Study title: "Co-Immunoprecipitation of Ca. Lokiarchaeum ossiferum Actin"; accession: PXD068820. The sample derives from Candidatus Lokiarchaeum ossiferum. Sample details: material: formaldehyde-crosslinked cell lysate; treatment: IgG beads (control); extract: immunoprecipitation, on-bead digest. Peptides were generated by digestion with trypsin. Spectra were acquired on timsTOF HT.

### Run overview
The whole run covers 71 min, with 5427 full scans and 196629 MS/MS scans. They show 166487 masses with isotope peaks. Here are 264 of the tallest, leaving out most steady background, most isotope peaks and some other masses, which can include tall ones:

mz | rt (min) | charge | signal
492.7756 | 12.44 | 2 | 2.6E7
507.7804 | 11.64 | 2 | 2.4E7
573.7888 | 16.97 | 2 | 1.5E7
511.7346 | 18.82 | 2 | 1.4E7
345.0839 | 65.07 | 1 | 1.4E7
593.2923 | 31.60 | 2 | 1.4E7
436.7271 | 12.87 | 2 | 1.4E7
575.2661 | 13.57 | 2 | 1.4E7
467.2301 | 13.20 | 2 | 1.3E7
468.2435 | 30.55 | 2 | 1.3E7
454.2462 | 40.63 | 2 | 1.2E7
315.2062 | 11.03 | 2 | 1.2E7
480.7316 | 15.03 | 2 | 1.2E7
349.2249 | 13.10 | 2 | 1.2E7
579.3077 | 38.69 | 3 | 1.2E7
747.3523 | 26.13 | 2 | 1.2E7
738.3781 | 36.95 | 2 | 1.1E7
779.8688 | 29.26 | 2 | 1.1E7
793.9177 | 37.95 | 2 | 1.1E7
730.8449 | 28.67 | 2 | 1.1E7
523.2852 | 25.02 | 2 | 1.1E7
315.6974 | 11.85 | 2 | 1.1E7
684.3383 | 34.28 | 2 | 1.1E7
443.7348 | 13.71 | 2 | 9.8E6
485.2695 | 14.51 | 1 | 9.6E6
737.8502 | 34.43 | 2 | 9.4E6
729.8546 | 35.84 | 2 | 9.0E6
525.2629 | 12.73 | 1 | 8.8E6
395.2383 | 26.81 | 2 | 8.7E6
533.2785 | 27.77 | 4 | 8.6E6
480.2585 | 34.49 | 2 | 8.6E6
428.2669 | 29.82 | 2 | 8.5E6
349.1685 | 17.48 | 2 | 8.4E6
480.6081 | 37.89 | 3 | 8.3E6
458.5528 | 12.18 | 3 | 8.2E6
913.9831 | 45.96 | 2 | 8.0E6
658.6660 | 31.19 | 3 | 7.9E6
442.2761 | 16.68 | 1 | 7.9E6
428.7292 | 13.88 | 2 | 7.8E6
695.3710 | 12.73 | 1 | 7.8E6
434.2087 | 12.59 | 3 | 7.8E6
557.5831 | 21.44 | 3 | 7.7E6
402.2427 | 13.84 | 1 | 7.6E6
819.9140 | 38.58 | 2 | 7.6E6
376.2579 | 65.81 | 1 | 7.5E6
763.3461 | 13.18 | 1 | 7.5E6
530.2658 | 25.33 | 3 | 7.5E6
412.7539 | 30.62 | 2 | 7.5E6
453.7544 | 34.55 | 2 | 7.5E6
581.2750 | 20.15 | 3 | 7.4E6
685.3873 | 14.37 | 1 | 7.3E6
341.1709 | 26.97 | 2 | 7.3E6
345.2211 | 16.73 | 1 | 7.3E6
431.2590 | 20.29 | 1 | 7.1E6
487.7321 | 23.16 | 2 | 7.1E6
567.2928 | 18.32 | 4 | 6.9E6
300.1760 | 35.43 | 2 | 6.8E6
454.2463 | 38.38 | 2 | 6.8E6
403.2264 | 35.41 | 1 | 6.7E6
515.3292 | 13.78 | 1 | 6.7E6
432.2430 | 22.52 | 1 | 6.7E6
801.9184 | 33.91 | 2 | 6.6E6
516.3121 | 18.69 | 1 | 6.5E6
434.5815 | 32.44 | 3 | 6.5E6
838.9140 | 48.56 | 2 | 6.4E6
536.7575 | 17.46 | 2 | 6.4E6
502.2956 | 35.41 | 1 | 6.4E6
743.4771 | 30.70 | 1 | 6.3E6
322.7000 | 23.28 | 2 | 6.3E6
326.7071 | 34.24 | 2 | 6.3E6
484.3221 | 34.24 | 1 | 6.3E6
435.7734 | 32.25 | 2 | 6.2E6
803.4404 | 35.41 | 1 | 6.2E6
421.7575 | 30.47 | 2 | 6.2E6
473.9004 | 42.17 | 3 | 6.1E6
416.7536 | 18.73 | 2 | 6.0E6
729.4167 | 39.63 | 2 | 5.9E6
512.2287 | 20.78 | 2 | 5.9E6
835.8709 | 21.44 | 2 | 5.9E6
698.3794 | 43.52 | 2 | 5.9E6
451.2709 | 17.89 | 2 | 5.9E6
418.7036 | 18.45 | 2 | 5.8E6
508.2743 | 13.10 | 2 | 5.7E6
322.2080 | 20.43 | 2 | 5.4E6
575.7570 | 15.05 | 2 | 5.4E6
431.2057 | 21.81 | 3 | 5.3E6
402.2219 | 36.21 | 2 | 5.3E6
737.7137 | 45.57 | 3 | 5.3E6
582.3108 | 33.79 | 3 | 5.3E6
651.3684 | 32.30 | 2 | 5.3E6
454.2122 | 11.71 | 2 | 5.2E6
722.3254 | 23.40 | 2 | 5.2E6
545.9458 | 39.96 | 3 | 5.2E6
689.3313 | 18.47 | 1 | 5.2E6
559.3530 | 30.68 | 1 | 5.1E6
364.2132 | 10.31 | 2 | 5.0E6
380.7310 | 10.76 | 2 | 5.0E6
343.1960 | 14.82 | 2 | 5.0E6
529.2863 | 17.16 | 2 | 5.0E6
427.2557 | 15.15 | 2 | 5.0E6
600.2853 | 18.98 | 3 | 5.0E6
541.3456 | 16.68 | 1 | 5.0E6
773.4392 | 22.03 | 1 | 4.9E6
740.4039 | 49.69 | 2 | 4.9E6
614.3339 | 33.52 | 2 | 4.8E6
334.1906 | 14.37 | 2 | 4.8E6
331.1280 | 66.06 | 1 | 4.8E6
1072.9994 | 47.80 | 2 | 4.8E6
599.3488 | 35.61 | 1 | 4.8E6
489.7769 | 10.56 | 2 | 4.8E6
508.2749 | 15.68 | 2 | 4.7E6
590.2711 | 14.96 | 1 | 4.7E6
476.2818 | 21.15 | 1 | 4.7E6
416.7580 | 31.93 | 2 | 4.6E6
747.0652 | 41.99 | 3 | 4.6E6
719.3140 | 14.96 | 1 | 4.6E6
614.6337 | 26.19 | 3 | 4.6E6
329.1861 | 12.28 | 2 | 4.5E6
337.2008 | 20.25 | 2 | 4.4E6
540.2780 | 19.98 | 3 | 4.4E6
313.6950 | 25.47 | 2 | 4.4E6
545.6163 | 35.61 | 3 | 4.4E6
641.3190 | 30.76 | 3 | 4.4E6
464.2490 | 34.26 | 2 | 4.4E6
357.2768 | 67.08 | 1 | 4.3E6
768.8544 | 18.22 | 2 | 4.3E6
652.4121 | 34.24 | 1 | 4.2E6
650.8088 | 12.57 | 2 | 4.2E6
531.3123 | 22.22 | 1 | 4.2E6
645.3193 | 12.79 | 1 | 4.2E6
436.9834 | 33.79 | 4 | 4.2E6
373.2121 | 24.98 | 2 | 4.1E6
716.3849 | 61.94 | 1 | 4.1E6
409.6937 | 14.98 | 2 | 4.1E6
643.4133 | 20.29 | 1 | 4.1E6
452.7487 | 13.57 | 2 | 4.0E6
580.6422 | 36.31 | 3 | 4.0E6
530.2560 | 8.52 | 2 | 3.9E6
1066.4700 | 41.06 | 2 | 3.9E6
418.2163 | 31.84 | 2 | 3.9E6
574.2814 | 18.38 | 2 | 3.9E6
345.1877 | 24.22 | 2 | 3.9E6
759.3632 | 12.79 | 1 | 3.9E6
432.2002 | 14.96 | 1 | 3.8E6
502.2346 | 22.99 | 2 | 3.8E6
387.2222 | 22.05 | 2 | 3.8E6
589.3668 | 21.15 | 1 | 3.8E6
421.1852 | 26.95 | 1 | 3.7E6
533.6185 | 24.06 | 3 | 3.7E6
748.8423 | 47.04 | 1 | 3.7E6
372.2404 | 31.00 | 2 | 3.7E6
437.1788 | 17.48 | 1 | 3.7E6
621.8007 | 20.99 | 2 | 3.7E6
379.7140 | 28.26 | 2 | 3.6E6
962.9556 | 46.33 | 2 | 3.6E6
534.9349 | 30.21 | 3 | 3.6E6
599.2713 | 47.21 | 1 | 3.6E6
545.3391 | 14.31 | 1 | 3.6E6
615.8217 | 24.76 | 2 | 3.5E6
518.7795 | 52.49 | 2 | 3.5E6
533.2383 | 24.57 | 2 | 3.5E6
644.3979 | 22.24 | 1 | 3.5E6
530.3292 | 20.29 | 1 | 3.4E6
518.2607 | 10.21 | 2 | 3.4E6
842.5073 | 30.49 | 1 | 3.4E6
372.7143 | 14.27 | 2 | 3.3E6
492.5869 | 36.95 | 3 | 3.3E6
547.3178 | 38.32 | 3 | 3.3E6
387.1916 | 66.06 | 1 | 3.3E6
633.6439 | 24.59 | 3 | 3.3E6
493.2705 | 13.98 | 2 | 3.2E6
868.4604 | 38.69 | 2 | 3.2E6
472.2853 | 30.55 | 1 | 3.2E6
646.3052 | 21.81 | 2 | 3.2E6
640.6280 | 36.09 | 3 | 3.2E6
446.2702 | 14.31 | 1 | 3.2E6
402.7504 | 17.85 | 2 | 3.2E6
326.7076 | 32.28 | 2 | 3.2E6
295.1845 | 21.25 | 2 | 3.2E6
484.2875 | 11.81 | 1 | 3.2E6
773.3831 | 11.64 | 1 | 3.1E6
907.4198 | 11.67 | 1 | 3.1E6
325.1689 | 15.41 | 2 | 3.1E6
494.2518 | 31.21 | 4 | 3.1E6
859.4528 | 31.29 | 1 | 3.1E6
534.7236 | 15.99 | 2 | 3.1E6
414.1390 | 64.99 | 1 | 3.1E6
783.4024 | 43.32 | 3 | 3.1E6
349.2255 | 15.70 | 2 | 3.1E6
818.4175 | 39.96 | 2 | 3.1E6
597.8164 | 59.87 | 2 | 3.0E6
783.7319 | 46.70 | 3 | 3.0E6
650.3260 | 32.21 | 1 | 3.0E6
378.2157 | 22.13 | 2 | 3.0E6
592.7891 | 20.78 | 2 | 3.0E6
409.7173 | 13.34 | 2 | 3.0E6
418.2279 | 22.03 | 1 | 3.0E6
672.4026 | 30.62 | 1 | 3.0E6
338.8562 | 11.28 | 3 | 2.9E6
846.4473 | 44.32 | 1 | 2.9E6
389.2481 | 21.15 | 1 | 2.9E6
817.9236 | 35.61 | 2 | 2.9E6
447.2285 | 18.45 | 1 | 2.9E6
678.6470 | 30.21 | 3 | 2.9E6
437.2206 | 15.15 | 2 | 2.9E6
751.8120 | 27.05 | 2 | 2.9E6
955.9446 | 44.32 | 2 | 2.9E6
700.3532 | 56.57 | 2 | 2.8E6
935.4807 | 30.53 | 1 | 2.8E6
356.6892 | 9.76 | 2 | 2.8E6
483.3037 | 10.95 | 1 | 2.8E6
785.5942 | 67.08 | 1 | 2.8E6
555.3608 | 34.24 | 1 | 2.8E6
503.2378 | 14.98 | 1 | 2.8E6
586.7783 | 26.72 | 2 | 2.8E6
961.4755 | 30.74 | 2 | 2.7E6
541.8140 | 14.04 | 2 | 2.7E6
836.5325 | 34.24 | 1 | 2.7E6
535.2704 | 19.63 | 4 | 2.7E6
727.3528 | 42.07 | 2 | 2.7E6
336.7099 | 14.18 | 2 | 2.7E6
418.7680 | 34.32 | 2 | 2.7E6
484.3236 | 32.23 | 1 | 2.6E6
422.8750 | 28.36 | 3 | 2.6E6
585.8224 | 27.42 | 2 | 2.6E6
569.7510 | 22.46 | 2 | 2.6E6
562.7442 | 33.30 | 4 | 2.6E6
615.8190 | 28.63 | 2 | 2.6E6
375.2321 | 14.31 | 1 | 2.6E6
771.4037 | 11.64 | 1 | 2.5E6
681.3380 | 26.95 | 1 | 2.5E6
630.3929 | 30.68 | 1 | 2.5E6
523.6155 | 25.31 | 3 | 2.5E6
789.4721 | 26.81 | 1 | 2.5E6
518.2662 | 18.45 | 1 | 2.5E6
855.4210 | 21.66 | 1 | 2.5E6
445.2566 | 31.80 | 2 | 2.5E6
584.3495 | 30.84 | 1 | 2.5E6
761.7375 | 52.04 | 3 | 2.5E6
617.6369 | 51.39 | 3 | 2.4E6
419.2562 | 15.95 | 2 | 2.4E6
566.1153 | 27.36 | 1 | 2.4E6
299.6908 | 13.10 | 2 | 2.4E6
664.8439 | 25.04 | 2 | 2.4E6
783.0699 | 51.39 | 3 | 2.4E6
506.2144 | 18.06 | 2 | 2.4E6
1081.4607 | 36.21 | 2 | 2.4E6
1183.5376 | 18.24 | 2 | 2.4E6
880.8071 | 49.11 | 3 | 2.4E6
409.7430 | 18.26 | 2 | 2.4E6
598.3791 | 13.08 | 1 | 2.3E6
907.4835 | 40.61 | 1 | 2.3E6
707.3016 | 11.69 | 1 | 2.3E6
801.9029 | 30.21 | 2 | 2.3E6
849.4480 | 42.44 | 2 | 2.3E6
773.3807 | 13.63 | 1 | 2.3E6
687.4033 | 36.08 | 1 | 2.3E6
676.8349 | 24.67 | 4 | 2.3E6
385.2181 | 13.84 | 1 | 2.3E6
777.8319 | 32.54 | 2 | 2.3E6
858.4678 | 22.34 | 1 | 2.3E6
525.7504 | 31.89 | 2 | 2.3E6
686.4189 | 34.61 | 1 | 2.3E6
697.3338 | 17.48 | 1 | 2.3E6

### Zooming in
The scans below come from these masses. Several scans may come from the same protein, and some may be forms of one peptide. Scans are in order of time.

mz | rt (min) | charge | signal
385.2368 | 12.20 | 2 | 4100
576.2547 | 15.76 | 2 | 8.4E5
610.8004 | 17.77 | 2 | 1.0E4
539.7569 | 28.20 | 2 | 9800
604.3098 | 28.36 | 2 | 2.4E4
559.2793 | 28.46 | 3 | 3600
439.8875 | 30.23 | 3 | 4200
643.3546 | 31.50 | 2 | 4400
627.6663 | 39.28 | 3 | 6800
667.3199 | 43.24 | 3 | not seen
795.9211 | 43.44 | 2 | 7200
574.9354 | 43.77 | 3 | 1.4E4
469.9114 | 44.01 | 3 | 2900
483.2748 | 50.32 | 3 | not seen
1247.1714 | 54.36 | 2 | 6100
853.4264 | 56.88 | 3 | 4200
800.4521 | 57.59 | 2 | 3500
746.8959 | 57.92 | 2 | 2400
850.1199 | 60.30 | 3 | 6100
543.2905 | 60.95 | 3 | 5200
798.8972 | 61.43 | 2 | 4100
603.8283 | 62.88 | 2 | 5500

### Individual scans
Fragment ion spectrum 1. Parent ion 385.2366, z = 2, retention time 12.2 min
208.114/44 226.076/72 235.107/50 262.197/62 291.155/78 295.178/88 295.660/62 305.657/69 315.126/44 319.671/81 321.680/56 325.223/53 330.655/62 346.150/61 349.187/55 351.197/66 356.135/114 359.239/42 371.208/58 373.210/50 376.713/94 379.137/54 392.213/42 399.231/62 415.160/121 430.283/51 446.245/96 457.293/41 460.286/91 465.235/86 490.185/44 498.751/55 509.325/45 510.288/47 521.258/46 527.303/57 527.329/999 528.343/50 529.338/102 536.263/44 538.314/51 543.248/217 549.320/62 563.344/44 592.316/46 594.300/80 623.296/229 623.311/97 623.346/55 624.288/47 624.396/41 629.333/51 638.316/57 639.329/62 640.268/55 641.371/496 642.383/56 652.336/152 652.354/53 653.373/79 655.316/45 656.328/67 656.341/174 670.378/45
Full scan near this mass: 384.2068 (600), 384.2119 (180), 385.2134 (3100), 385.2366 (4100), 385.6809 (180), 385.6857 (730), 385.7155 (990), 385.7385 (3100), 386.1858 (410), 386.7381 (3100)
Peptide: KNPAIAR [95%]
Peak assignments: 359.24 (y3), 430.28 (y4), 527.33 (y5), 641.37 (y6)

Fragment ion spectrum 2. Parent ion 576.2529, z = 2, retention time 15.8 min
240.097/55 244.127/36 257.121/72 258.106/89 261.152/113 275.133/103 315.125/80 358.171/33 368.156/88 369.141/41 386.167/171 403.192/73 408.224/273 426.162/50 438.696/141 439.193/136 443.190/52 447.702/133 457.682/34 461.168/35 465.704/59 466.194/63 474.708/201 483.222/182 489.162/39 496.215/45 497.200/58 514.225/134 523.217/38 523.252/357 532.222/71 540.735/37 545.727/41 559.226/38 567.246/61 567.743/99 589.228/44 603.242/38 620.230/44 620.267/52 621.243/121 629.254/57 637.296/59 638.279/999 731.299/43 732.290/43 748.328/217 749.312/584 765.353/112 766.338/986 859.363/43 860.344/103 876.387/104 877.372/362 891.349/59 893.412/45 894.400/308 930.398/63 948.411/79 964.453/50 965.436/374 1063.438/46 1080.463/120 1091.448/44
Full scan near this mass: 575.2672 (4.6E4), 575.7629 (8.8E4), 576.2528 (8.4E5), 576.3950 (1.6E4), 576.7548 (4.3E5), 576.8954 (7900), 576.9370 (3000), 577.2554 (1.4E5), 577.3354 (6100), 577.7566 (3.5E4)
Peptide: no confident match

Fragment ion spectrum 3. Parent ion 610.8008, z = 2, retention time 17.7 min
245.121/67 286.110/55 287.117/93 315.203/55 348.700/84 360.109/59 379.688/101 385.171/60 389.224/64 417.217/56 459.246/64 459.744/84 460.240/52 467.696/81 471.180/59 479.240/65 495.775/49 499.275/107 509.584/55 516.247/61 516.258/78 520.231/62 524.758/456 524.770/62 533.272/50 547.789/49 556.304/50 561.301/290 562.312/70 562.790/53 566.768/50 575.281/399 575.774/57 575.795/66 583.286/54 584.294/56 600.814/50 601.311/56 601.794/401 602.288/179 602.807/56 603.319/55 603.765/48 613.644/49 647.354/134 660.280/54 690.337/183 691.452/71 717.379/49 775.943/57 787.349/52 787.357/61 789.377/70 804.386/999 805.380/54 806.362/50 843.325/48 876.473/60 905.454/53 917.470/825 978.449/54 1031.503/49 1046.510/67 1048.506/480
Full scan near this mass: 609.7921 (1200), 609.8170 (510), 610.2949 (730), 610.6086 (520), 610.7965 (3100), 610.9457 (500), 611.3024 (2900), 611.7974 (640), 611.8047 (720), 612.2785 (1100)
Peptide: ATMLNEEREK [99%]
Peak assignments: 561.30 (y4), 690.34 (y5), 804.39 (y6), 917.47 (y7), 459.25 (y7(2+)), 1048.51 (y8), 524.76 (y8(2+)), 575.28 (y9(2+)), 417.22 (b4), 787.36 (y6-NH3), 516.25 (y8-NH3(2+)), 566.77 (y9-NH3(2+)), 389.22 (a4), 601.79 (p-H2O(2+)), 602.29 (p-NH3(2+))

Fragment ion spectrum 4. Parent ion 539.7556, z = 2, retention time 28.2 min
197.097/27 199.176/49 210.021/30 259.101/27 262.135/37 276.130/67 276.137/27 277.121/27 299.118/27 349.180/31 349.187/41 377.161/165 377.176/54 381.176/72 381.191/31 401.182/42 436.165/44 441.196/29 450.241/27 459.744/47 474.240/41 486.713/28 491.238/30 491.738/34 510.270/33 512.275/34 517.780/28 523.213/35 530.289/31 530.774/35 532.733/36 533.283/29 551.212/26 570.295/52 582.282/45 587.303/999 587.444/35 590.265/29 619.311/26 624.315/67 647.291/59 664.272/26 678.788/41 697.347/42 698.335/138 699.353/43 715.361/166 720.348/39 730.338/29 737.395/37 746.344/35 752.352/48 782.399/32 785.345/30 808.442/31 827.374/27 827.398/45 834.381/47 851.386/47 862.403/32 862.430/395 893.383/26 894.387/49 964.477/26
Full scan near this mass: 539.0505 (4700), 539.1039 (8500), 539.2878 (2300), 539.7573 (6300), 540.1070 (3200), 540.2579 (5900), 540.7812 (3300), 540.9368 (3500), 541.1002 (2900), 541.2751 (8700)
Peptide: SEFQPIDDK [99%]
Peak assignments: 262.14 (y2), 377.16 (y3), 587.30 (y5), 715.36 (y6), 862.43 (y7), 697.35 (y6-H2O), 698.34 (y6-NH3), 349.18 (y6-H2O(2+)), 441.20 (int. PIDD)

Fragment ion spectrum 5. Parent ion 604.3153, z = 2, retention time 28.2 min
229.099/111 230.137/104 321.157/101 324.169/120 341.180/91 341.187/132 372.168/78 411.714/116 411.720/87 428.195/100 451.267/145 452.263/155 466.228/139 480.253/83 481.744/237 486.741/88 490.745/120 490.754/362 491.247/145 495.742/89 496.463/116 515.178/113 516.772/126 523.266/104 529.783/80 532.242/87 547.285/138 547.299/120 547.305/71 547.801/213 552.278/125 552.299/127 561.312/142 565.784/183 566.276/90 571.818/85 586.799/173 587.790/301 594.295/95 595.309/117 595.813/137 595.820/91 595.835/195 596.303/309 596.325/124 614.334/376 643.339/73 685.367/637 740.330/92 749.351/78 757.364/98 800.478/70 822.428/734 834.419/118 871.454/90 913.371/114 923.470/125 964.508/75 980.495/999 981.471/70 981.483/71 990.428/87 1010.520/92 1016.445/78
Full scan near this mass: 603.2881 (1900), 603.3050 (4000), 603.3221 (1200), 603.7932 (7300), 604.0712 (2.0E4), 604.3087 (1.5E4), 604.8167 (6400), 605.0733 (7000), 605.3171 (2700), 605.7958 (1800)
Peptide: NLGTHAYLYR [99%]
Peak assignments: 451.27 (y3), 614.33 (y4), 685.37 (y5), 822.43 (y6), 411.71 (y6(2+)), 923.47 (y7), 980.50 (y8), 490.75 (y8(2+)), 547.30 (y9(2+)), 523.27 (b5), 594.30 (b6), 757.36 (b7), 321.16 (y2-NH3), 481.74 (y8-H2O(2+)), 740.33 (b7-NH3), 595.31 (p-H2O(2+)), 372.17 (int. HAY), 595.81 (p-H2O(2+) M+1)

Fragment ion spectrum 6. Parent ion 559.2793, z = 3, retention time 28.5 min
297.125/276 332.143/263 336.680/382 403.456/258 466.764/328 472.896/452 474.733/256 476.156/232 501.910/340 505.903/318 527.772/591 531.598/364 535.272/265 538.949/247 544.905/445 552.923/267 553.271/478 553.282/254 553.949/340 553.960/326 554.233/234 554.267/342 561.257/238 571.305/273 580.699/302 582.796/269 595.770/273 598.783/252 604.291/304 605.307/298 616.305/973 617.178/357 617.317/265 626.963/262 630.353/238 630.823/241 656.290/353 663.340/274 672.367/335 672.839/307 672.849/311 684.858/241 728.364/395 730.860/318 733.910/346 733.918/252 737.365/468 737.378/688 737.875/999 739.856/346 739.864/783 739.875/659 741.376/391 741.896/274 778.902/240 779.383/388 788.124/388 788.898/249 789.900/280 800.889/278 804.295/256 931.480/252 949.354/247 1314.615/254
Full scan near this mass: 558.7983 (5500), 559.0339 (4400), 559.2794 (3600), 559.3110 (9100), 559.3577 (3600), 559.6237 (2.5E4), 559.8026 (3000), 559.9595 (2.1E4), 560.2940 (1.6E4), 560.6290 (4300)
Peptide: TTEIYHTTGPEAISR [90%]
Peak assignments: 672.37 (y6), 931.48 (y9), 616.31 (y11(2+)), 672.85 (y12(2+)), 737.37 (y13(2+)), 332.14 (b3), 728.36 (y13-H2O(2+)), 779.38 (y14-NH3(2+)), 553.28 (p-H2O(3+))

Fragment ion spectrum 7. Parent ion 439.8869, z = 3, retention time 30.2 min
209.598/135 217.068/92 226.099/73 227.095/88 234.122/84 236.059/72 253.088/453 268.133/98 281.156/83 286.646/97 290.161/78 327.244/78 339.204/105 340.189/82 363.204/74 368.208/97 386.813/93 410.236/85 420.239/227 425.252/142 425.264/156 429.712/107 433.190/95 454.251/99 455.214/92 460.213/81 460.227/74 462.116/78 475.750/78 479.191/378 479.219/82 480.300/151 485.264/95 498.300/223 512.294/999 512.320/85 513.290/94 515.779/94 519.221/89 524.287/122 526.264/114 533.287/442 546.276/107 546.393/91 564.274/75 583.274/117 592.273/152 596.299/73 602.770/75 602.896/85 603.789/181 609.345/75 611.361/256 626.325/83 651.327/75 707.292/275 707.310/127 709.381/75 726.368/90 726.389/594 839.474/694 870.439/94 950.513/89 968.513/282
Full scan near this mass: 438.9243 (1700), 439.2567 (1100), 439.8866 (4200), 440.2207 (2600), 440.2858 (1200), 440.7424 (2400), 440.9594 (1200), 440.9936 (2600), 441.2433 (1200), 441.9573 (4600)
Peptide: DHPEIDVSHLR [99%]
Peak assignments: 425.26 (y3), 512.29 (y4), 611.36 (y5), 726.39 (y6), 839.47 (y7), 420.24 (y7(2+)), 968.51 (y8), 533.29 (y9(2+)), 253.09 (b2), 479.19 (b4), 592.27 (b5), 707.29 (b6), 950.51 (y8-H2O), 475.75 (y8-H2O(2+)), 524.29 (y9-H2O(2+)), 564.27 (a5), 340.19 (int. PEI), 455.21 (int. PEID)

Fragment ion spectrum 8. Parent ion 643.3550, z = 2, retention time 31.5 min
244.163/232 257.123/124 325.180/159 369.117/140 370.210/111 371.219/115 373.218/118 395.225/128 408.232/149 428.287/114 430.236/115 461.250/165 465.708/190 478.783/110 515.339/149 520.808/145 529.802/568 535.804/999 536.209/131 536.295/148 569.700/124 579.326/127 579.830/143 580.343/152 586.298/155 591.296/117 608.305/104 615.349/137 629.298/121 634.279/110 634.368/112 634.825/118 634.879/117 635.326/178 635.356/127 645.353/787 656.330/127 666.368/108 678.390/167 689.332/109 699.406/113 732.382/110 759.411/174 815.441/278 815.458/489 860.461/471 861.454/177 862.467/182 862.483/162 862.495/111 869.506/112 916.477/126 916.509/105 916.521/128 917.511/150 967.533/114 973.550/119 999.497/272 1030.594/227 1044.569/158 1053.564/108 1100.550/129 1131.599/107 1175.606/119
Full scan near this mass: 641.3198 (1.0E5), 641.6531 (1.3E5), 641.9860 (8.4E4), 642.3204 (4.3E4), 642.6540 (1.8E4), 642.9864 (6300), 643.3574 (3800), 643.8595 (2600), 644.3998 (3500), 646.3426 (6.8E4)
Peptide: GAQLTHYNIIR [90%]
Peak assignments: 515.34 (y4), 678.39 (y5), 815.46 (y6), 408.23 (y6(2+)), 916.51 (y7), 579.33 (y9(2+)), 257.12 (b3), 370.21 (b4), 608.31 (b6), 591.30 (b6-NH3), 579.83 (y9(2+) M+1)

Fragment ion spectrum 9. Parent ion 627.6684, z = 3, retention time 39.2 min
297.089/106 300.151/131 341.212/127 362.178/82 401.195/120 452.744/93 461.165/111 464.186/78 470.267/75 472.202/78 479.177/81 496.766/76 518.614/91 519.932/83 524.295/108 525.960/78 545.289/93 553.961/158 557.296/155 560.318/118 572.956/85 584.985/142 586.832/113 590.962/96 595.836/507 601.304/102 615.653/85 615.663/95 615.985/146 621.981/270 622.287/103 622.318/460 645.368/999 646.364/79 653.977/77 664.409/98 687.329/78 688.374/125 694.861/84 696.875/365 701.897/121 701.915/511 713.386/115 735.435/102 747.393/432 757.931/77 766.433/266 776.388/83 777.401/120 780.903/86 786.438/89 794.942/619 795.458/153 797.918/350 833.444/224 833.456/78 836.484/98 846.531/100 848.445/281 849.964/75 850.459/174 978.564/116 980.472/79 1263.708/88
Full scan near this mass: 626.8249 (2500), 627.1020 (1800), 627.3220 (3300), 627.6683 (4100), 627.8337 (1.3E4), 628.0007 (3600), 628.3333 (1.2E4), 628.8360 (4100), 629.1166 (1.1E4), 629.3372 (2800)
Peptide: EYGELVAAVVHRPPESK [99%]
Peak assignments: 557.30 (y5), 713.39 (y6), 850.46 (y7), 560.32 (y10(2+)), 595.84 (y11(2+)), 645.37 (y12(2+)), 701.92 (y13(2+)), 766.43 (y14(2+)), 794.94 (y15(2+)), 479.18 (b4), 586.83 (y11-H2O(2+)), 757.93 (y14-NH3(2+)), 786.44 (y15-NH3(2+)), 461.17 (b4-H2O)

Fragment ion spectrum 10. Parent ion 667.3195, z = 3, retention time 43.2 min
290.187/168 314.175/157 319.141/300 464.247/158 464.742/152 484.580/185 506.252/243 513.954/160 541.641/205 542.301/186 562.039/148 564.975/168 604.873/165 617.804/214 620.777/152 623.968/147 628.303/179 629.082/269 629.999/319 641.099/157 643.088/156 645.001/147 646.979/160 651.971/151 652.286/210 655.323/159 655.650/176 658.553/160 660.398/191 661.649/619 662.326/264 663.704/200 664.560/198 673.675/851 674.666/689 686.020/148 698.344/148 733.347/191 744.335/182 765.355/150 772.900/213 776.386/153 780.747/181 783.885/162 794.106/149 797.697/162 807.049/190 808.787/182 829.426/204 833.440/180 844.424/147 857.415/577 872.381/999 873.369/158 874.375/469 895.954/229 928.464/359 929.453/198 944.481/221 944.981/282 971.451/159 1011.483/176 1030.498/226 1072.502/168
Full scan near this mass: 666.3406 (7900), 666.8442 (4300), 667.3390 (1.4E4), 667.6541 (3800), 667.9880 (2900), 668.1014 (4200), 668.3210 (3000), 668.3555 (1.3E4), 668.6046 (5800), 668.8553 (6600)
Peptide: GYLHTGDLATVDENGYFK [90%]
Peak assignments: 628.30 (y5), 872.38 (y7), 971.45 (y8), 1072.50 (y9), 765.36 (y14(2+)), 744.34 (b7), 857.42 (b8), 928.46 (b9), 1011.48 (b10-H2O), 506.25 (b10-H2O(2+)), 829.43 (a8), 661.65 (p-NH3(3+))

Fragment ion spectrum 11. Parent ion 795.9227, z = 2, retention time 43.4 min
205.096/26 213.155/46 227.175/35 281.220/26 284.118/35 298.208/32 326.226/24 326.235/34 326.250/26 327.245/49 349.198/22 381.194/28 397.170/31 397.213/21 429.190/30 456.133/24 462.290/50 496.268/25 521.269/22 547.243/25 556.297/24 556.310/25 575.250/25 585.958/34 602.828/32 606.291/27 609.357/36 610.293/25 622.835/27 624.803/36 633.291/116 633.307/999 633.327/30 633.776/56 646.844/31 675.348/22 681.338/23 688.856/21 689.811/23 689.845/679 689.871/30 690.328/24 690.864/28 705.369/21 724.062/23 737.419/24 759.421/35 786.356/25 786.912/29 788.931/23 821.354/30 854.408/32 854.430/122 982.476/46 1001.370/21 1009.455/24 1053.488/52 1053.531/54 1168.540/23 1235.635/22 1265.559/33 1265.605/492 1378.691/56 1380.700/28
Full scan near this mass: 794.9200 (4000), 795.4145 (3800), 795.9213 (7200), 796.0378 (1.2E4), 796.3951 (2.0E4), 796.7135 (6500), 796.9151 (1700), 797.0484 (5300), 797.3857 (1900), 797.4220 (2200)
Peptide: LVLPDAQYDNITTK [99%]
Peak assignments: 462.29 (y4), 854.43 (y7), 982.48 (y8), 1053.53 (y9), 1168.54 (y10), 1265.61 (y11), 633.31 (y11(2+)), 1378.69 (y12), 689.85 (y12(2+)), 609.36 (b6), 737.42 (b7), 624.80 (y11-NH3(2+)), 681.34 (y12-NH3(2+)), 786.91 (p-H2O(2+)), 575.25 (int. PDAQY)

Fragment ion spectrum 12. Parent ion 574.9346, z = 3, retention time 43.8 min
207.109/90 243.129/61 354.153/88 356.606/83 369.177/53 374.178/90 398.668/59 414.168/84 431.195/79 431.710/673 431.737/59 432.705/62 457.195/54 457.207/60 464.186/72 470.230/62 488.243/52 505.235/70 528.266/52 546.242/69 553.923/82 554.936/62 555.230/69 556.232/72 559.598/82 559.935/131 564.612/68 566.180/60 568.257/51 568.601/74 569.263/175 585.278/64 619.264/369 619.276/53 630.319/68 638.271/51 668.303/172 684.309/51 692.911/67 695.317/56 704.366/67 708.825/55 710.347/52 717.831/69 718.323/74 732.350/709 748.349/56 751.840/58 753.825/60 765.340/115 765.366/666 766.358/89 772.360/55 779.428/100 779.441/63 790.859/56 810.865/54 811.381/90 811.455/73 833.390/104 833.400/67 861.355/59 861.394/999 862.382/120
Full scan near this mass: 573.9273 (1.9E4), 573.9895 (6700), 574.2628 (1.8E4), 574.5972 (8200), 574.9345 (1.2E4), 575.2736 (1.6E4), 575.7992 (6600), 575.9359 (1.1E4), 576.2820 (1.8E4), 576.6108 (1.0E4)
Peptide: not identified

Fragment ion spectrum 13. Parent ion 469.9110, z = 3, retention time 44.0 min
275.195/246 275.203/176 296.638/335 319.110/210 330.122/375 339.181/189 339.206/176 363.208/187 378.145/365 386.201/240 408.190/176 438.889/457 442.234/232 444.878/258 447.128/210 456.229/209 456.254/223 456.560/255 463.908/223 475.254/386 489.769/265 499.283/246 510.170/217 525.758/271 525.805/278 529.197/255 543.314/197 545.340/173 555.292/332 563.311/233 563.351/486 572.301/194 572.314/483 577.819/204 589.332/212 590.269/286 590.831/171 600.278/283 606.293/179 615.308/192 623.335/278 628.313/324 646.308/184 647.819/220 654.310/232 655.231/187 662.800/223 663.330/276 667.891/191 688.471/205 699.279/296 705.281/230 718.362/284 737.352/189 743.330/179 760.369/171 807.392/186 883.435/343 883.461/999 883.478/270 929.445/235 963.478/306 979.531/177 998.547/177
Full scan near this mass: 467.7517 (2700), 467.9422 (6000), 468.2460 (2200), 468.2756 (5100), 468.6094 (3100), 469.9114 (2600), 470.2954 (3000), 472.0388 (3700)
Peptide: YTFLNSHDILGK [80%]
Peak assignments: 545.34 (y5), 883.46 (y8), 442.23 (y8(2+)), 572.31 (y10(2+)), 979.53 (y9-NH3), 489.77 (y9-H2O(2+)), 563.31 (y10-H2O(2+)), 463.91 (p-H2O(3+))

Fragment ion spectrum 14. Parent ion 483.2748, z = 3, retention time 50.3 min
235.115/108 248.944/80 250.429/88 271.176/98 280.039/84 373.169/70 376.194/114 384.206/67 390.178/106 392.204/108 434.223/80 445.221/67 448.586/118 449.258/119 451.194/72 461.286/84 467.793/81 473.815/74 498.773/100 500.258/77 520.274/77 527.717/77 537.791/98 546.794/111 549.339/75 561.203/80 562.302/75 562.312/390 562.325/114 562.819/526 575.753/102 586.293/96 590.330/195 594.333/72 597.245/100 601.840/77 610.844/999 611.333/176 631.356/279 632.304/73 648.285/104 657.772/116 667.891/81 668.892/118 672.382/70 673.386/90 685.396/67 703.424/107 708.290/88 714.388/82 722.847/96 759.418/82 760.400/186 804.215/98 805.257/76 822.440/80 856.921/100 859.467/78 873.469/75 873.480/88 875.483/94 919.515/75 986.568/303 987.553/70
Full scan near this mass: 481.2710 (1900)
Peptide: NIPHILEIFSHK [99%]
Peak assignments: 631.36 (y5), 760.40 (y6), 873.48 (y7), 986.57 (y8), 562.31 (y9(2+)), 610.84 (y10(2+)), 500.26 (y4-H2O), 601.84 (y10-H2O(2+)), 445.22 (b4-NH3), 461.29 (int. IPHI), 590.33 (int. PHILE), 562.82 (y9(2+) M+1)

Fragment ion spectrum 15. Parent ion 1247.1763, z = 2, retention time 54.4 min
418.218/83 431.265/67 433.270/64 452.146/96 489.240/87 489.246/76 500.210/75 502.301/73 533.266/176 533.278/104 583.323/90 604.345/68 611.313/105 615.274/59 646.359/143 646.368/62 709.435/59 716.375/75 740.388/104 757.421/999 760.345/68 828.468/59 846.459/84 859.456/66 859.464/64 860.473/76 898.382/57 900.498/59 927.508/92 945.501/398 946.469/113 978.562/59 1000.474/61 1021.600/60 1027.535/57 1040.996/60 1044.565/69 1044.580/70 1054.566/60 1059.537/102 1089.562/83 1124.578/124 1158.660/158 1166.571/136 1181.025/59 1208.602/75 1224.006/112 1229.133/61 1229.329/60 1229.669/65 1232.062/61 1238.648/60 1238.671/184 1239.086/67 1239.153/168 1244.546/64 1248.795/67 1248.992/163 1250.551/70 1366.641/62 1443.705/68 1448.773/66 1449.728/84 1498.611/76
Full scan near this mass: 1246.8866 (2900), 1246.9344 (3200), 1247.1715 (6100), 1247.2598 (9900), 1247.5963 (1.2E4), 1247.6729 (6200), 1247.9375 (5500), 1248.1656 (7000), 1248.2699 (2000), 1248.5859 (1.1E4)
Peptide: LYQQISLAQIYQVSTPGTANAVK [90%]
Peak assignments: 431.27 (y4), 502.30 (y5), 757.42 (y8), 945.50 (y10), 1044.57 (y11), 1448.77 (y14), 533.27 (b4), 646.36 (b5), 846.46 (b7), 1158.66 (b10), 740.39 (y8-NH3), 1027.54 (y11-NH3), 716.38 (b6-NH3), 828.47 (b7-H2O), 900.50 (b8-NH3), 1238.65 (p-NH3(2+)), 1239.15 (p-NH3(2+) M+1)

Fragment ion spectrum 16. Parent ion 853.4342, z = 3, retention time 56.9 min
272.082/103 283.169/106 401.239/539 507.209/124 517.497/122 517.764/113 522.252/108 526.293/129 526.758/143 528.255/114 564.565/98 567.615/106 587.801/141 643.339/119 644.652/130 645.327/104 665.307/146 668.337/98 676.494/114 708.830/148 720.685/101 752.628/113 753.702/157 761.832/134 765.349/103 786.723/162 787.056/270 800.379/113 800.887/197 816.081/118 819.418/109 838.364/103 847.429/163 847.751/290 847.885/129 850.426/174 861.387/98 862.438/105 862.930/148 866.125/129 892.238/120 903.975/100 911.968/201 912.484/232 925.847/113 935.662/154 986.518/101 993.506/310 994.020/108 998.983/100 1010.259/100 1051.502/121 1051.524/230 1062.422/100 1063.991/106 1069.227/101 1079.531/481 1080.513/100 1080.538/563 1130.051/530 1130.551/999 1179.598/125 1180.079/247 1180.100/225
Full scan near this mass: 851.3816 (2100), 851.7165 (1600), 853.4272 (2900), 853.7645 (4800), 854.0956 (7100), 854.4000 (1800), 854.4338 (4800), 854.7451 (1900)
Peptide: ISVTGDYVSFTTITHTVGAGVSSMK [90%]
Peak assignments: 587.80 (y12(2+)), 993.51 (y19(2+)), 1079.53 (y21(2+)), 1130.05 (y22(2+)), 753.70 (y22(3+)), 1179.60 (y23(2+)), 786.72 (y23(3+)), 401.24 (b4), 862.44 (b16(2+)), 911.97 (b17(2+)), 1051.50 (b10-H2O), 847.43 (p-H2O(3+)), 847.75 (p-NH3(3+)), 787.06 (y23(3+) M+1), 1130.55 (y22(2+) M+1), 1180.10 (y23(2+) M+1)

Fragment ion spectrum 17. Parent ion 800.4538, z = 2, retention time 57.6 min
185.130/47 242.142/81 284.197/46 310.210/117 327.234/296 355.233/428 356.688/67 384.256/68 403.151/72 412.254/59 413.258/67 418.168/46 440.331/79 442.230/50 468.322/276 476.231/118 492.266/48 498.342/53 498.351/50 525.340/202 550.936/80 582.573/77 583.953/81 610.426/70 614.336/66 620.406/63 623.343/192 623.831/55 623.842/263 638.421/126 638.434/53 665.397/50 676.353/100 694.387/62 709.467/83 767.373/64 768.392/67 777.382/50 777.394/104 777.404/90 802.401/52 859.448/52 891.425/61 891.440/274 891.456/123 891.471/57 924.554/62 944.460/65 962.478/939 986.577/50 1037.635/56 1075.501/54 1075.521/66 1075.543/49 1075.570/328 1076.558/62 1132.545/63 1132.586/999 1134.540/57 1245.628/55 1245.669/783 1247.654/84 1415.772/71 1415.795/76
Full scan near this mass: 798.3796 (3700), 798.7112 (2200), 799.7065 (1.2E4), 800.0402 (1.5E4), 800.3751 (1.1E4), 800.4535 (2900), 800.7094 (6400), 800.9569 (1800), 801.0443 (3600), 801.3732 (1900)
Peptide: AIGIIGIANTLSEAEK [99%]
Peak assignments: 476.23 (y4), 676.35 (y6), 777.39 (y7), 891.44 (y8), 962.48 (y9), 1075.57 (y10), 1132.59 (y11), 1245.67 (y12), 623.34 (y12(2+)), 1415.77 (y14), 185.13 (b2), 355.23 (b4), 468.32 (b5), 525.34 (b6), 638.42 (b7), 709.47 (b8), 924.55 (b10), 1037.64 (b11), 944.46 (y9-H2O), 614.34 (y12-H2O(2+)), 620.41 (b7-H2O), 610.43 (a7), 284.20 (int. IGI), 623.84 (y12(2+) M+1)

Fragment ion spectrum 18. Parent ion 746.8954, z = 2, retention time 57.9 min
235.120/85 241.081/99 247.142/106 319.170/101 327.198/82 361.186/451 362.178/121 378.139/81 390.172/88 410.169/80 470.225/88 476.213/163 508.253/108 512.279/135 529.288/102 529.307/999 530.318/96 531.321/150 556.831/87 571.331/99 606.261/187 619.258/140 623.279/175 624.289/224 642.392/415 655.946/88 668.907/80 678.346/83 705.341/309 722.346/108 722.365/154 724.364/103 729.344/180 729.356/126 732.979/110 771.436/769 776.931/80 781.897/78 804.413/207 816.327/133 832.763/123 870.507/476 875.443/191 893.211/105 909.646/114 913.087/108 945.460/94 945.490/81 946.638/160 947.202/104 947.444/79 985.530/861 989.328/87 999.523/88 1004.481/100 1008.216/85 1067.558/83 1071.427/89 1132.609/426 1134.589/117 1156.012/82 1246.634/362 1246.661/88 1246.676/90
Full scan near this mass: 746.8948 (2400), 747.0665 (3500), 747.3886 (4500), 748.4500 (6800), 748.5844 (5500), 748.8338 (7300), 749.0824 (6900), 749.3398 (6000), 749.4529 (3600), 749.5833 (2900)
Peptide: FVNFDVELPLSGR [99%]
Peak assignments: 319.17 (y3), 529.31 (y5), 642.39 (y6), 771.44 (y7), 870.51 (y8), 985.53 (y9), 1132.61 (y10), 1246.63 (y11), 247.14 (b2), 361.19 (b3), 508.25 (b4), 623.28 (b5), 722.35 (b6), 512.28 (y5-NH3), 606.26 (b5-NH3), 947.44 (b8-NH3), 476.21 (int. VNFD)

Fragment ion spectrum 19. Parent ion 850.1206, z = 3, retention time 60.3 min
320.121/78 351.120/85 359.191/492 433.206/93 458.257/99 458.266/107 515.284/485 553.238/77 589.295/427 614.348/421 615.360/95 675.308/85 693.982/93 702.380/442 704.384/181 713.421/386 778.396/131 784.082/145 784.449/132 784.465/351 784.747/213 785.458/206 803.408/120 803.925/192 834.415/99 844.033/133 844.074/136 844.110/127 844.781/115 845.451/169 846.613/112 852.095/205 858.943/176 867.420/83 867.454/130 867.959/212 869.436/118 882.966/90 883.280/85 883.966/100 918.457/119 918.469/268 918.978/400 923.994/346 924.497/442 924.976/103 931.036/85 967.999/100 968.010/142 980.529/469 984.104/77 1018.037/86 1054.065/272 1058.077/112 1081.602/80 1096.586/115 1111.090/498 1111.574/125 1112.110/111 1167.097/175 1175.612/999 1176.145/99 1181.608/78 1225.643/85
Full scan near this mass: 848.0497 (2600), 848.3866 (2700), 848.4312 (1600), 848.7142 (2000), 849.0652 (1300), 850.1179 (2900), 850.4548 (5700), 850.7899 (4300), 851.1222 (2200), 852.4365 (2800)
Peptide: VVENFLIQHPDIMEVAVVGVPDK [99%]
Peak assignments: 359.19 (y3), 458.26 (y4), 515.28 (y5), 614.35 (y6), 713.42 (y7), 784.45 (y8), 803.41 (y15(2+)), 867.45 (y16(2+)), 923.99 (y17(2+)), 980.53 (y18(2+)), 1054.07 (y19(2+)), 1111.09 (y20(2+)), 1175.61 (y21(2+)), 589.30 (b5), 702.38 (b6), 882.97 (b15(2+)), 918.47 (b16(2+)), 968.01 (b17(2+)), 858.94 (y16-NH3(2+)), 1167.10 (y21-NH3(2+)), 844.11 (p-H2O(3+)), 867.96 (y16(2+) M+1), 918.98 (b16(2+) M+1), 924.50 (y17(2+) M+1)

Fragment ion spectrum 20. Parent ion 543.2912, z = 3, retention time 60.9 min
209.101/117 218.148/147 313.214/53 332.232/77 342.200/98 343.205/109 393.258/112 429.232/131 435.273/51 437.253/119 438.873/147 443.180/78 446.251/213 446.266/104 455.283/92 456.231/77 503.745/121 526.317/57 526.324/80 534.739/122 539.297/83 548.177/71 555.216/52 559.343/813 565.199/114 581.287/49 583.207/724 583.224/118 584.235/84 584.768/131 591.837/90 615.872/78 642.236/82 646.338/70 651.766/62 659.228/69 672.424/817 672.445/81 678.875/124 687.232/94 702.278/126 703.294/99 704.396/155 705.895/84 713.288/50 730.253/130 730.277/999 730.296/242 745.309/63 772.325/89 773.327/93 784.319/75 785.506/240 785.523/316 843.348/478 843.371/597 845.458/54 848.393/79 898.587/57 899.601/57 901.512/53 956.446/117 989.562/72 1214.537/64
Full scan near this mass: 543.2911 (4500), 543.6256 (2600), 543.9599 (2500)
Peptide: AHGDSDFILLLDIAK [99%]
Peak assignments: 218.15 (y2), 446.27 (y4), 559.34 (y5), 672.42 (y6), 785.51 (y7), 393.26 (y7(2+)), 898.59 (y8), 209.10 (b2), 583.21 (b6), 730.28 (b7), 843.37 (b8), 956.45 (b9), 429.23 (y4-NH3), 565.20 (b6-H2O), 555.22 (a6), 702.28 (a7), 342.20 (int. LLD), 455.28 (int. LLLD)

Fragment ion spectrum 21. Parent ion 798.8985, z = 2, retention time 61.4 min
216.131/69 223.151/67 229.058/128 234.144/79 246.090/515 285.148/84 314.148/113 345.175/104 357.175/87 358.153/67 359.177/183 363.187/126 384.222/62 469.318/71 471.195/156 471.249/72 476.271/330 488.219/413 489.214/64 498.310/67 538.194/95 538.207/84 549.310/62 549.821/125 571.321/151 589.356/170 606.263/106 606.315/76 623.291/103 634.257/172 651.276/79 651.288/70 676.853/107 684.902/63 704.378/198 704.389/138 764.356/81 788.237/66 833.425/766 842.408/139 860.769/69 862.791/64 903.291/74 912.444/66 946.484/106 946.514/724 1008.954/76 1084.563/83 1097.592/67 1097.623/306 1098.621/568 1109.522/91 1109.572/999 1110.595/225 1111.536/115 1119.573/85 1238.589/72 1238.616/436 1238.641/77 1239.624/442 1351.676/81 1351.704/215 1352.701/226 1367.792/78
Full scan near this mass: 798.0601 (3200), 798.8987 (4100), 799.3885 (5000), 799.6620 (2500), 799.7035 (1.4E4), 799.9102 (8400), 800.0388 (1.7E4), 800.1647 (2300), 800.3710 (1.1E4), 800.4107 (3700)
Peptide: MNIEYLEDIIESK [99%]
Peak assignments: 234.14 (y2), 363.19 (y3), 476.27 (y4), 589.36 (y5), 704.38 (y6), 833.43 (y7), 946.51 (y8), 1109.57 (y9), 1238.62 (y10), 1351.70 (y11), 246.09 (b2), 359.18 (b3), 488.22 (b4), 651.28 (b5), 764.36 (b6), 216.13 (y2-H2O), 345.18 (y3-H2O), 471.20 (b4-NH3), 634.26 (b5-NH3), 357.18 (int. NIE), 471.25 (int. LEDI), 1239.62 (y10 M+1), 1352.70 (y11 M+1)

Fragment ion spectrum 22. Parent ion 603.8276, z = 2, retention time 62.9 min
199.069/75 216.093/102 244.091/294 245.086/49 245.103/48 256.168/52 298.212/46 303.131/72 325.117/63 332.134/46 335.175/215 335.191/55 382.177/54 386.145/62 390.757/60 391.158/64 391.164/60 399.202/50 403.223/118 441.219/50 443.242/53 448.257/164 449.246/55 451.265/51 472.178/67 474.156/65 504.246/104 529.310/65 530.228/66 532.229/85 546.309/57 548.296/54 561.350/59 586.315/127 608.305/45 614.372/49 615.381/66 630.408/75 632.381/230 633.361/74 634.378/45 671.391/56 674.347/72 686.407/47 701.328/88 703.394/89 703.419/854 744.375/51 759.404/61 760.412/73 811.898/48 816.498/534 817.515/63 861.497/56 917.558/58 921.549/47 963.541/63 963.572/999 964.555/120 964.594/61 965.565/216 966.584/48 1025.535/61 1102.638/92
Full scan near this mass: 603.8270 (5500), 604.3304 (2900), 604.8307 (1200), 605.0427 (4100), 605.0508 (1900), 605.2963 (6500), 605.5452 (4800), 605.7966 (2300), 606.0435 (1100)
Peptide: DQFLAALIGMK [99%]
Peak assignments: 335.18 (y3), 448.26 (y4), 561.35 (y5), 632.38 (y6), 703.42 (y7), 816.50 (y8), 963.57 (y9), 546.31 (y10(2+)), 244.09 (b2), 391.16 (b3), 504.25 (b4), 759.40 (b7), 298.21 (int. ALI)

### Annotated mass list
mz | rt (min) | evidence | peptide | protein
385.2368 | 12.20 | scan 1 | KNPAIAR | purD
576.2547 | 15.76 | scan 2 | unknown | -
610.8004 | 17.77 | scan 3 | ATMLNEEREK | CheW-like domain-containing protein (A0ABY6HMF5)
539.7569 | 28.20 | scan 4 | SEFQPIDDK | 4-hydroxybutyrate--CoA ligase 2 (A0ABY6HQH4)
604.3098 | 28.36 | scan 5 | NLGTHAYLYR | Uncharacterized protein (A0ABY6HW77)
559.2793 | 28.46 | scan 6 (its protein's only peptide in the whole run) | TTEIYHTTGPEAISR | RmlD-like substrate binding domain-containing protein (A0ABY6HXE6) (rests on one peptide)
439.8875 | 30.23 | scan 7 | DHPEIDVSHLR | 4-hydroxybutyrate--CoA ligase 2 (A0ABY6HQH4)
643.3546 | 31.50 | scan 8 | GAQLTHYNIIR | 4-hydroxybutyrate--CoA ligase 2 (A0ABY6HQH4)
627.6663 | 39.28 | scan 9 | EYGELVAAVVHRPPESK | 4-hydroxybutyrate--CoA ligase 2 (A0ABY6HQH4)
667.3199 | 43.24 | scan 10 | GYLHTGDLATVDENGYFK | 4-hydroxybutyrate--CoA ligase 2 (A0ABY6HQH4)
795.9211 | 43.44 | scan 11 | LVLPDAQYDNITTK | CheW-like domain-containing protein (A0ABY6HMF5)
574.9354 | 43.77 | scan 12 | unknown | -
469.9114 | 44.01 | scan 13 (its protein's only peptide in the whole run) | YTFLNSHDILGK (uncertain) | Uncharacterized protein (A0ABY6HMV5), if the peptide is right (rests on one peptide)
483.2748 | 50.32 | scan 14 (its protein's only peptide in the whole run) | NIPHILEIFSHK | GTP-binding protein (A0ABY6HRQ2) (rests on one peptide)
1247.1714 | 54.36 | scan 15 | LYQQISLAQIYQVSTPGTANAVK | UDP-N-acetyl-D-mannosamine dehydrogenase (A0ABY6HWZ4)
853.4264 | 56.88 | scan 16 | ISVTGDYVSFTTITHTVGAGVSSMK | Uncharacterized protein (A0ABY6HW77)
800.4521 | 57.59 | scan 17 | AIGIIGIANTLSEAEK | purD
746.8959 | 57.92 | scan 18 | FVNFDVELPLSGR | 4-hydroxybutyrate--CoA ligase 2 (A0ABY6HQH4)
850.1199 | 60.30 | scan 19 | VVENFLIQHPDIMEVAVVGVPDK | 4-hydroxybutyrate--CoA ligase 2 (A0ABY6HQH4)
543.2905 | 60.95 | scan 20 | AHGDSDFILLLDIAK | CheW-like domain-containing protein (A0ABY6HMF5)
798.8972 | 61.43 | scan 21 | MNIEYLEDIIESK | UDP-N-acetyl-D-mannosamine dehydrogenase (A0ABY6HWZ4)
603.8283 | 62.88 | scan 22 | DQFLAALIGMK | Uncharacterized protein (A0ABY6HW77)

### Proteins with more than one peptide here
- Scans 1 and 17: 2 peptides of Phosphoribosylamine--glycine ligase (purD, A0ABY6HXU8). These scans cover residues 34-40 and 387-402 of its 440 residues.
- Scans 3, 11 and 20: 3 peptides of CheW-like domain-containing protein (NEF87_000979, A0ABY6HMF5). These scans cover residues 150-164, 186-195 and 328-341 of its 550 residues.
- Scans 4, 7, 8, 9, 10, 18 and 19: 7 peptides of 4-hydroxybutyrate--CoA ligase 2 (NEF87_001966, A0ABY6HQH4). These scans cover residues 201-211, 293-303, 399-425, 445-484 and 506-518 of its 553 residues.
- Scans 5, 16 and 22: 3 peptides of Uncharacterized protein (NEF87_002897, A0ABY6HW77). These scans cover residues 236-246, 429-438 and 701-725 of its 897 residues.
- Scans 15 and 21: 2 peptides of UDP-N-acetyl-D-mannosamine dehydrogenase (NEF87_004315, A0ABY6HWZ4). These scans cover residues 1-13 and 200-222 of its 451 residues.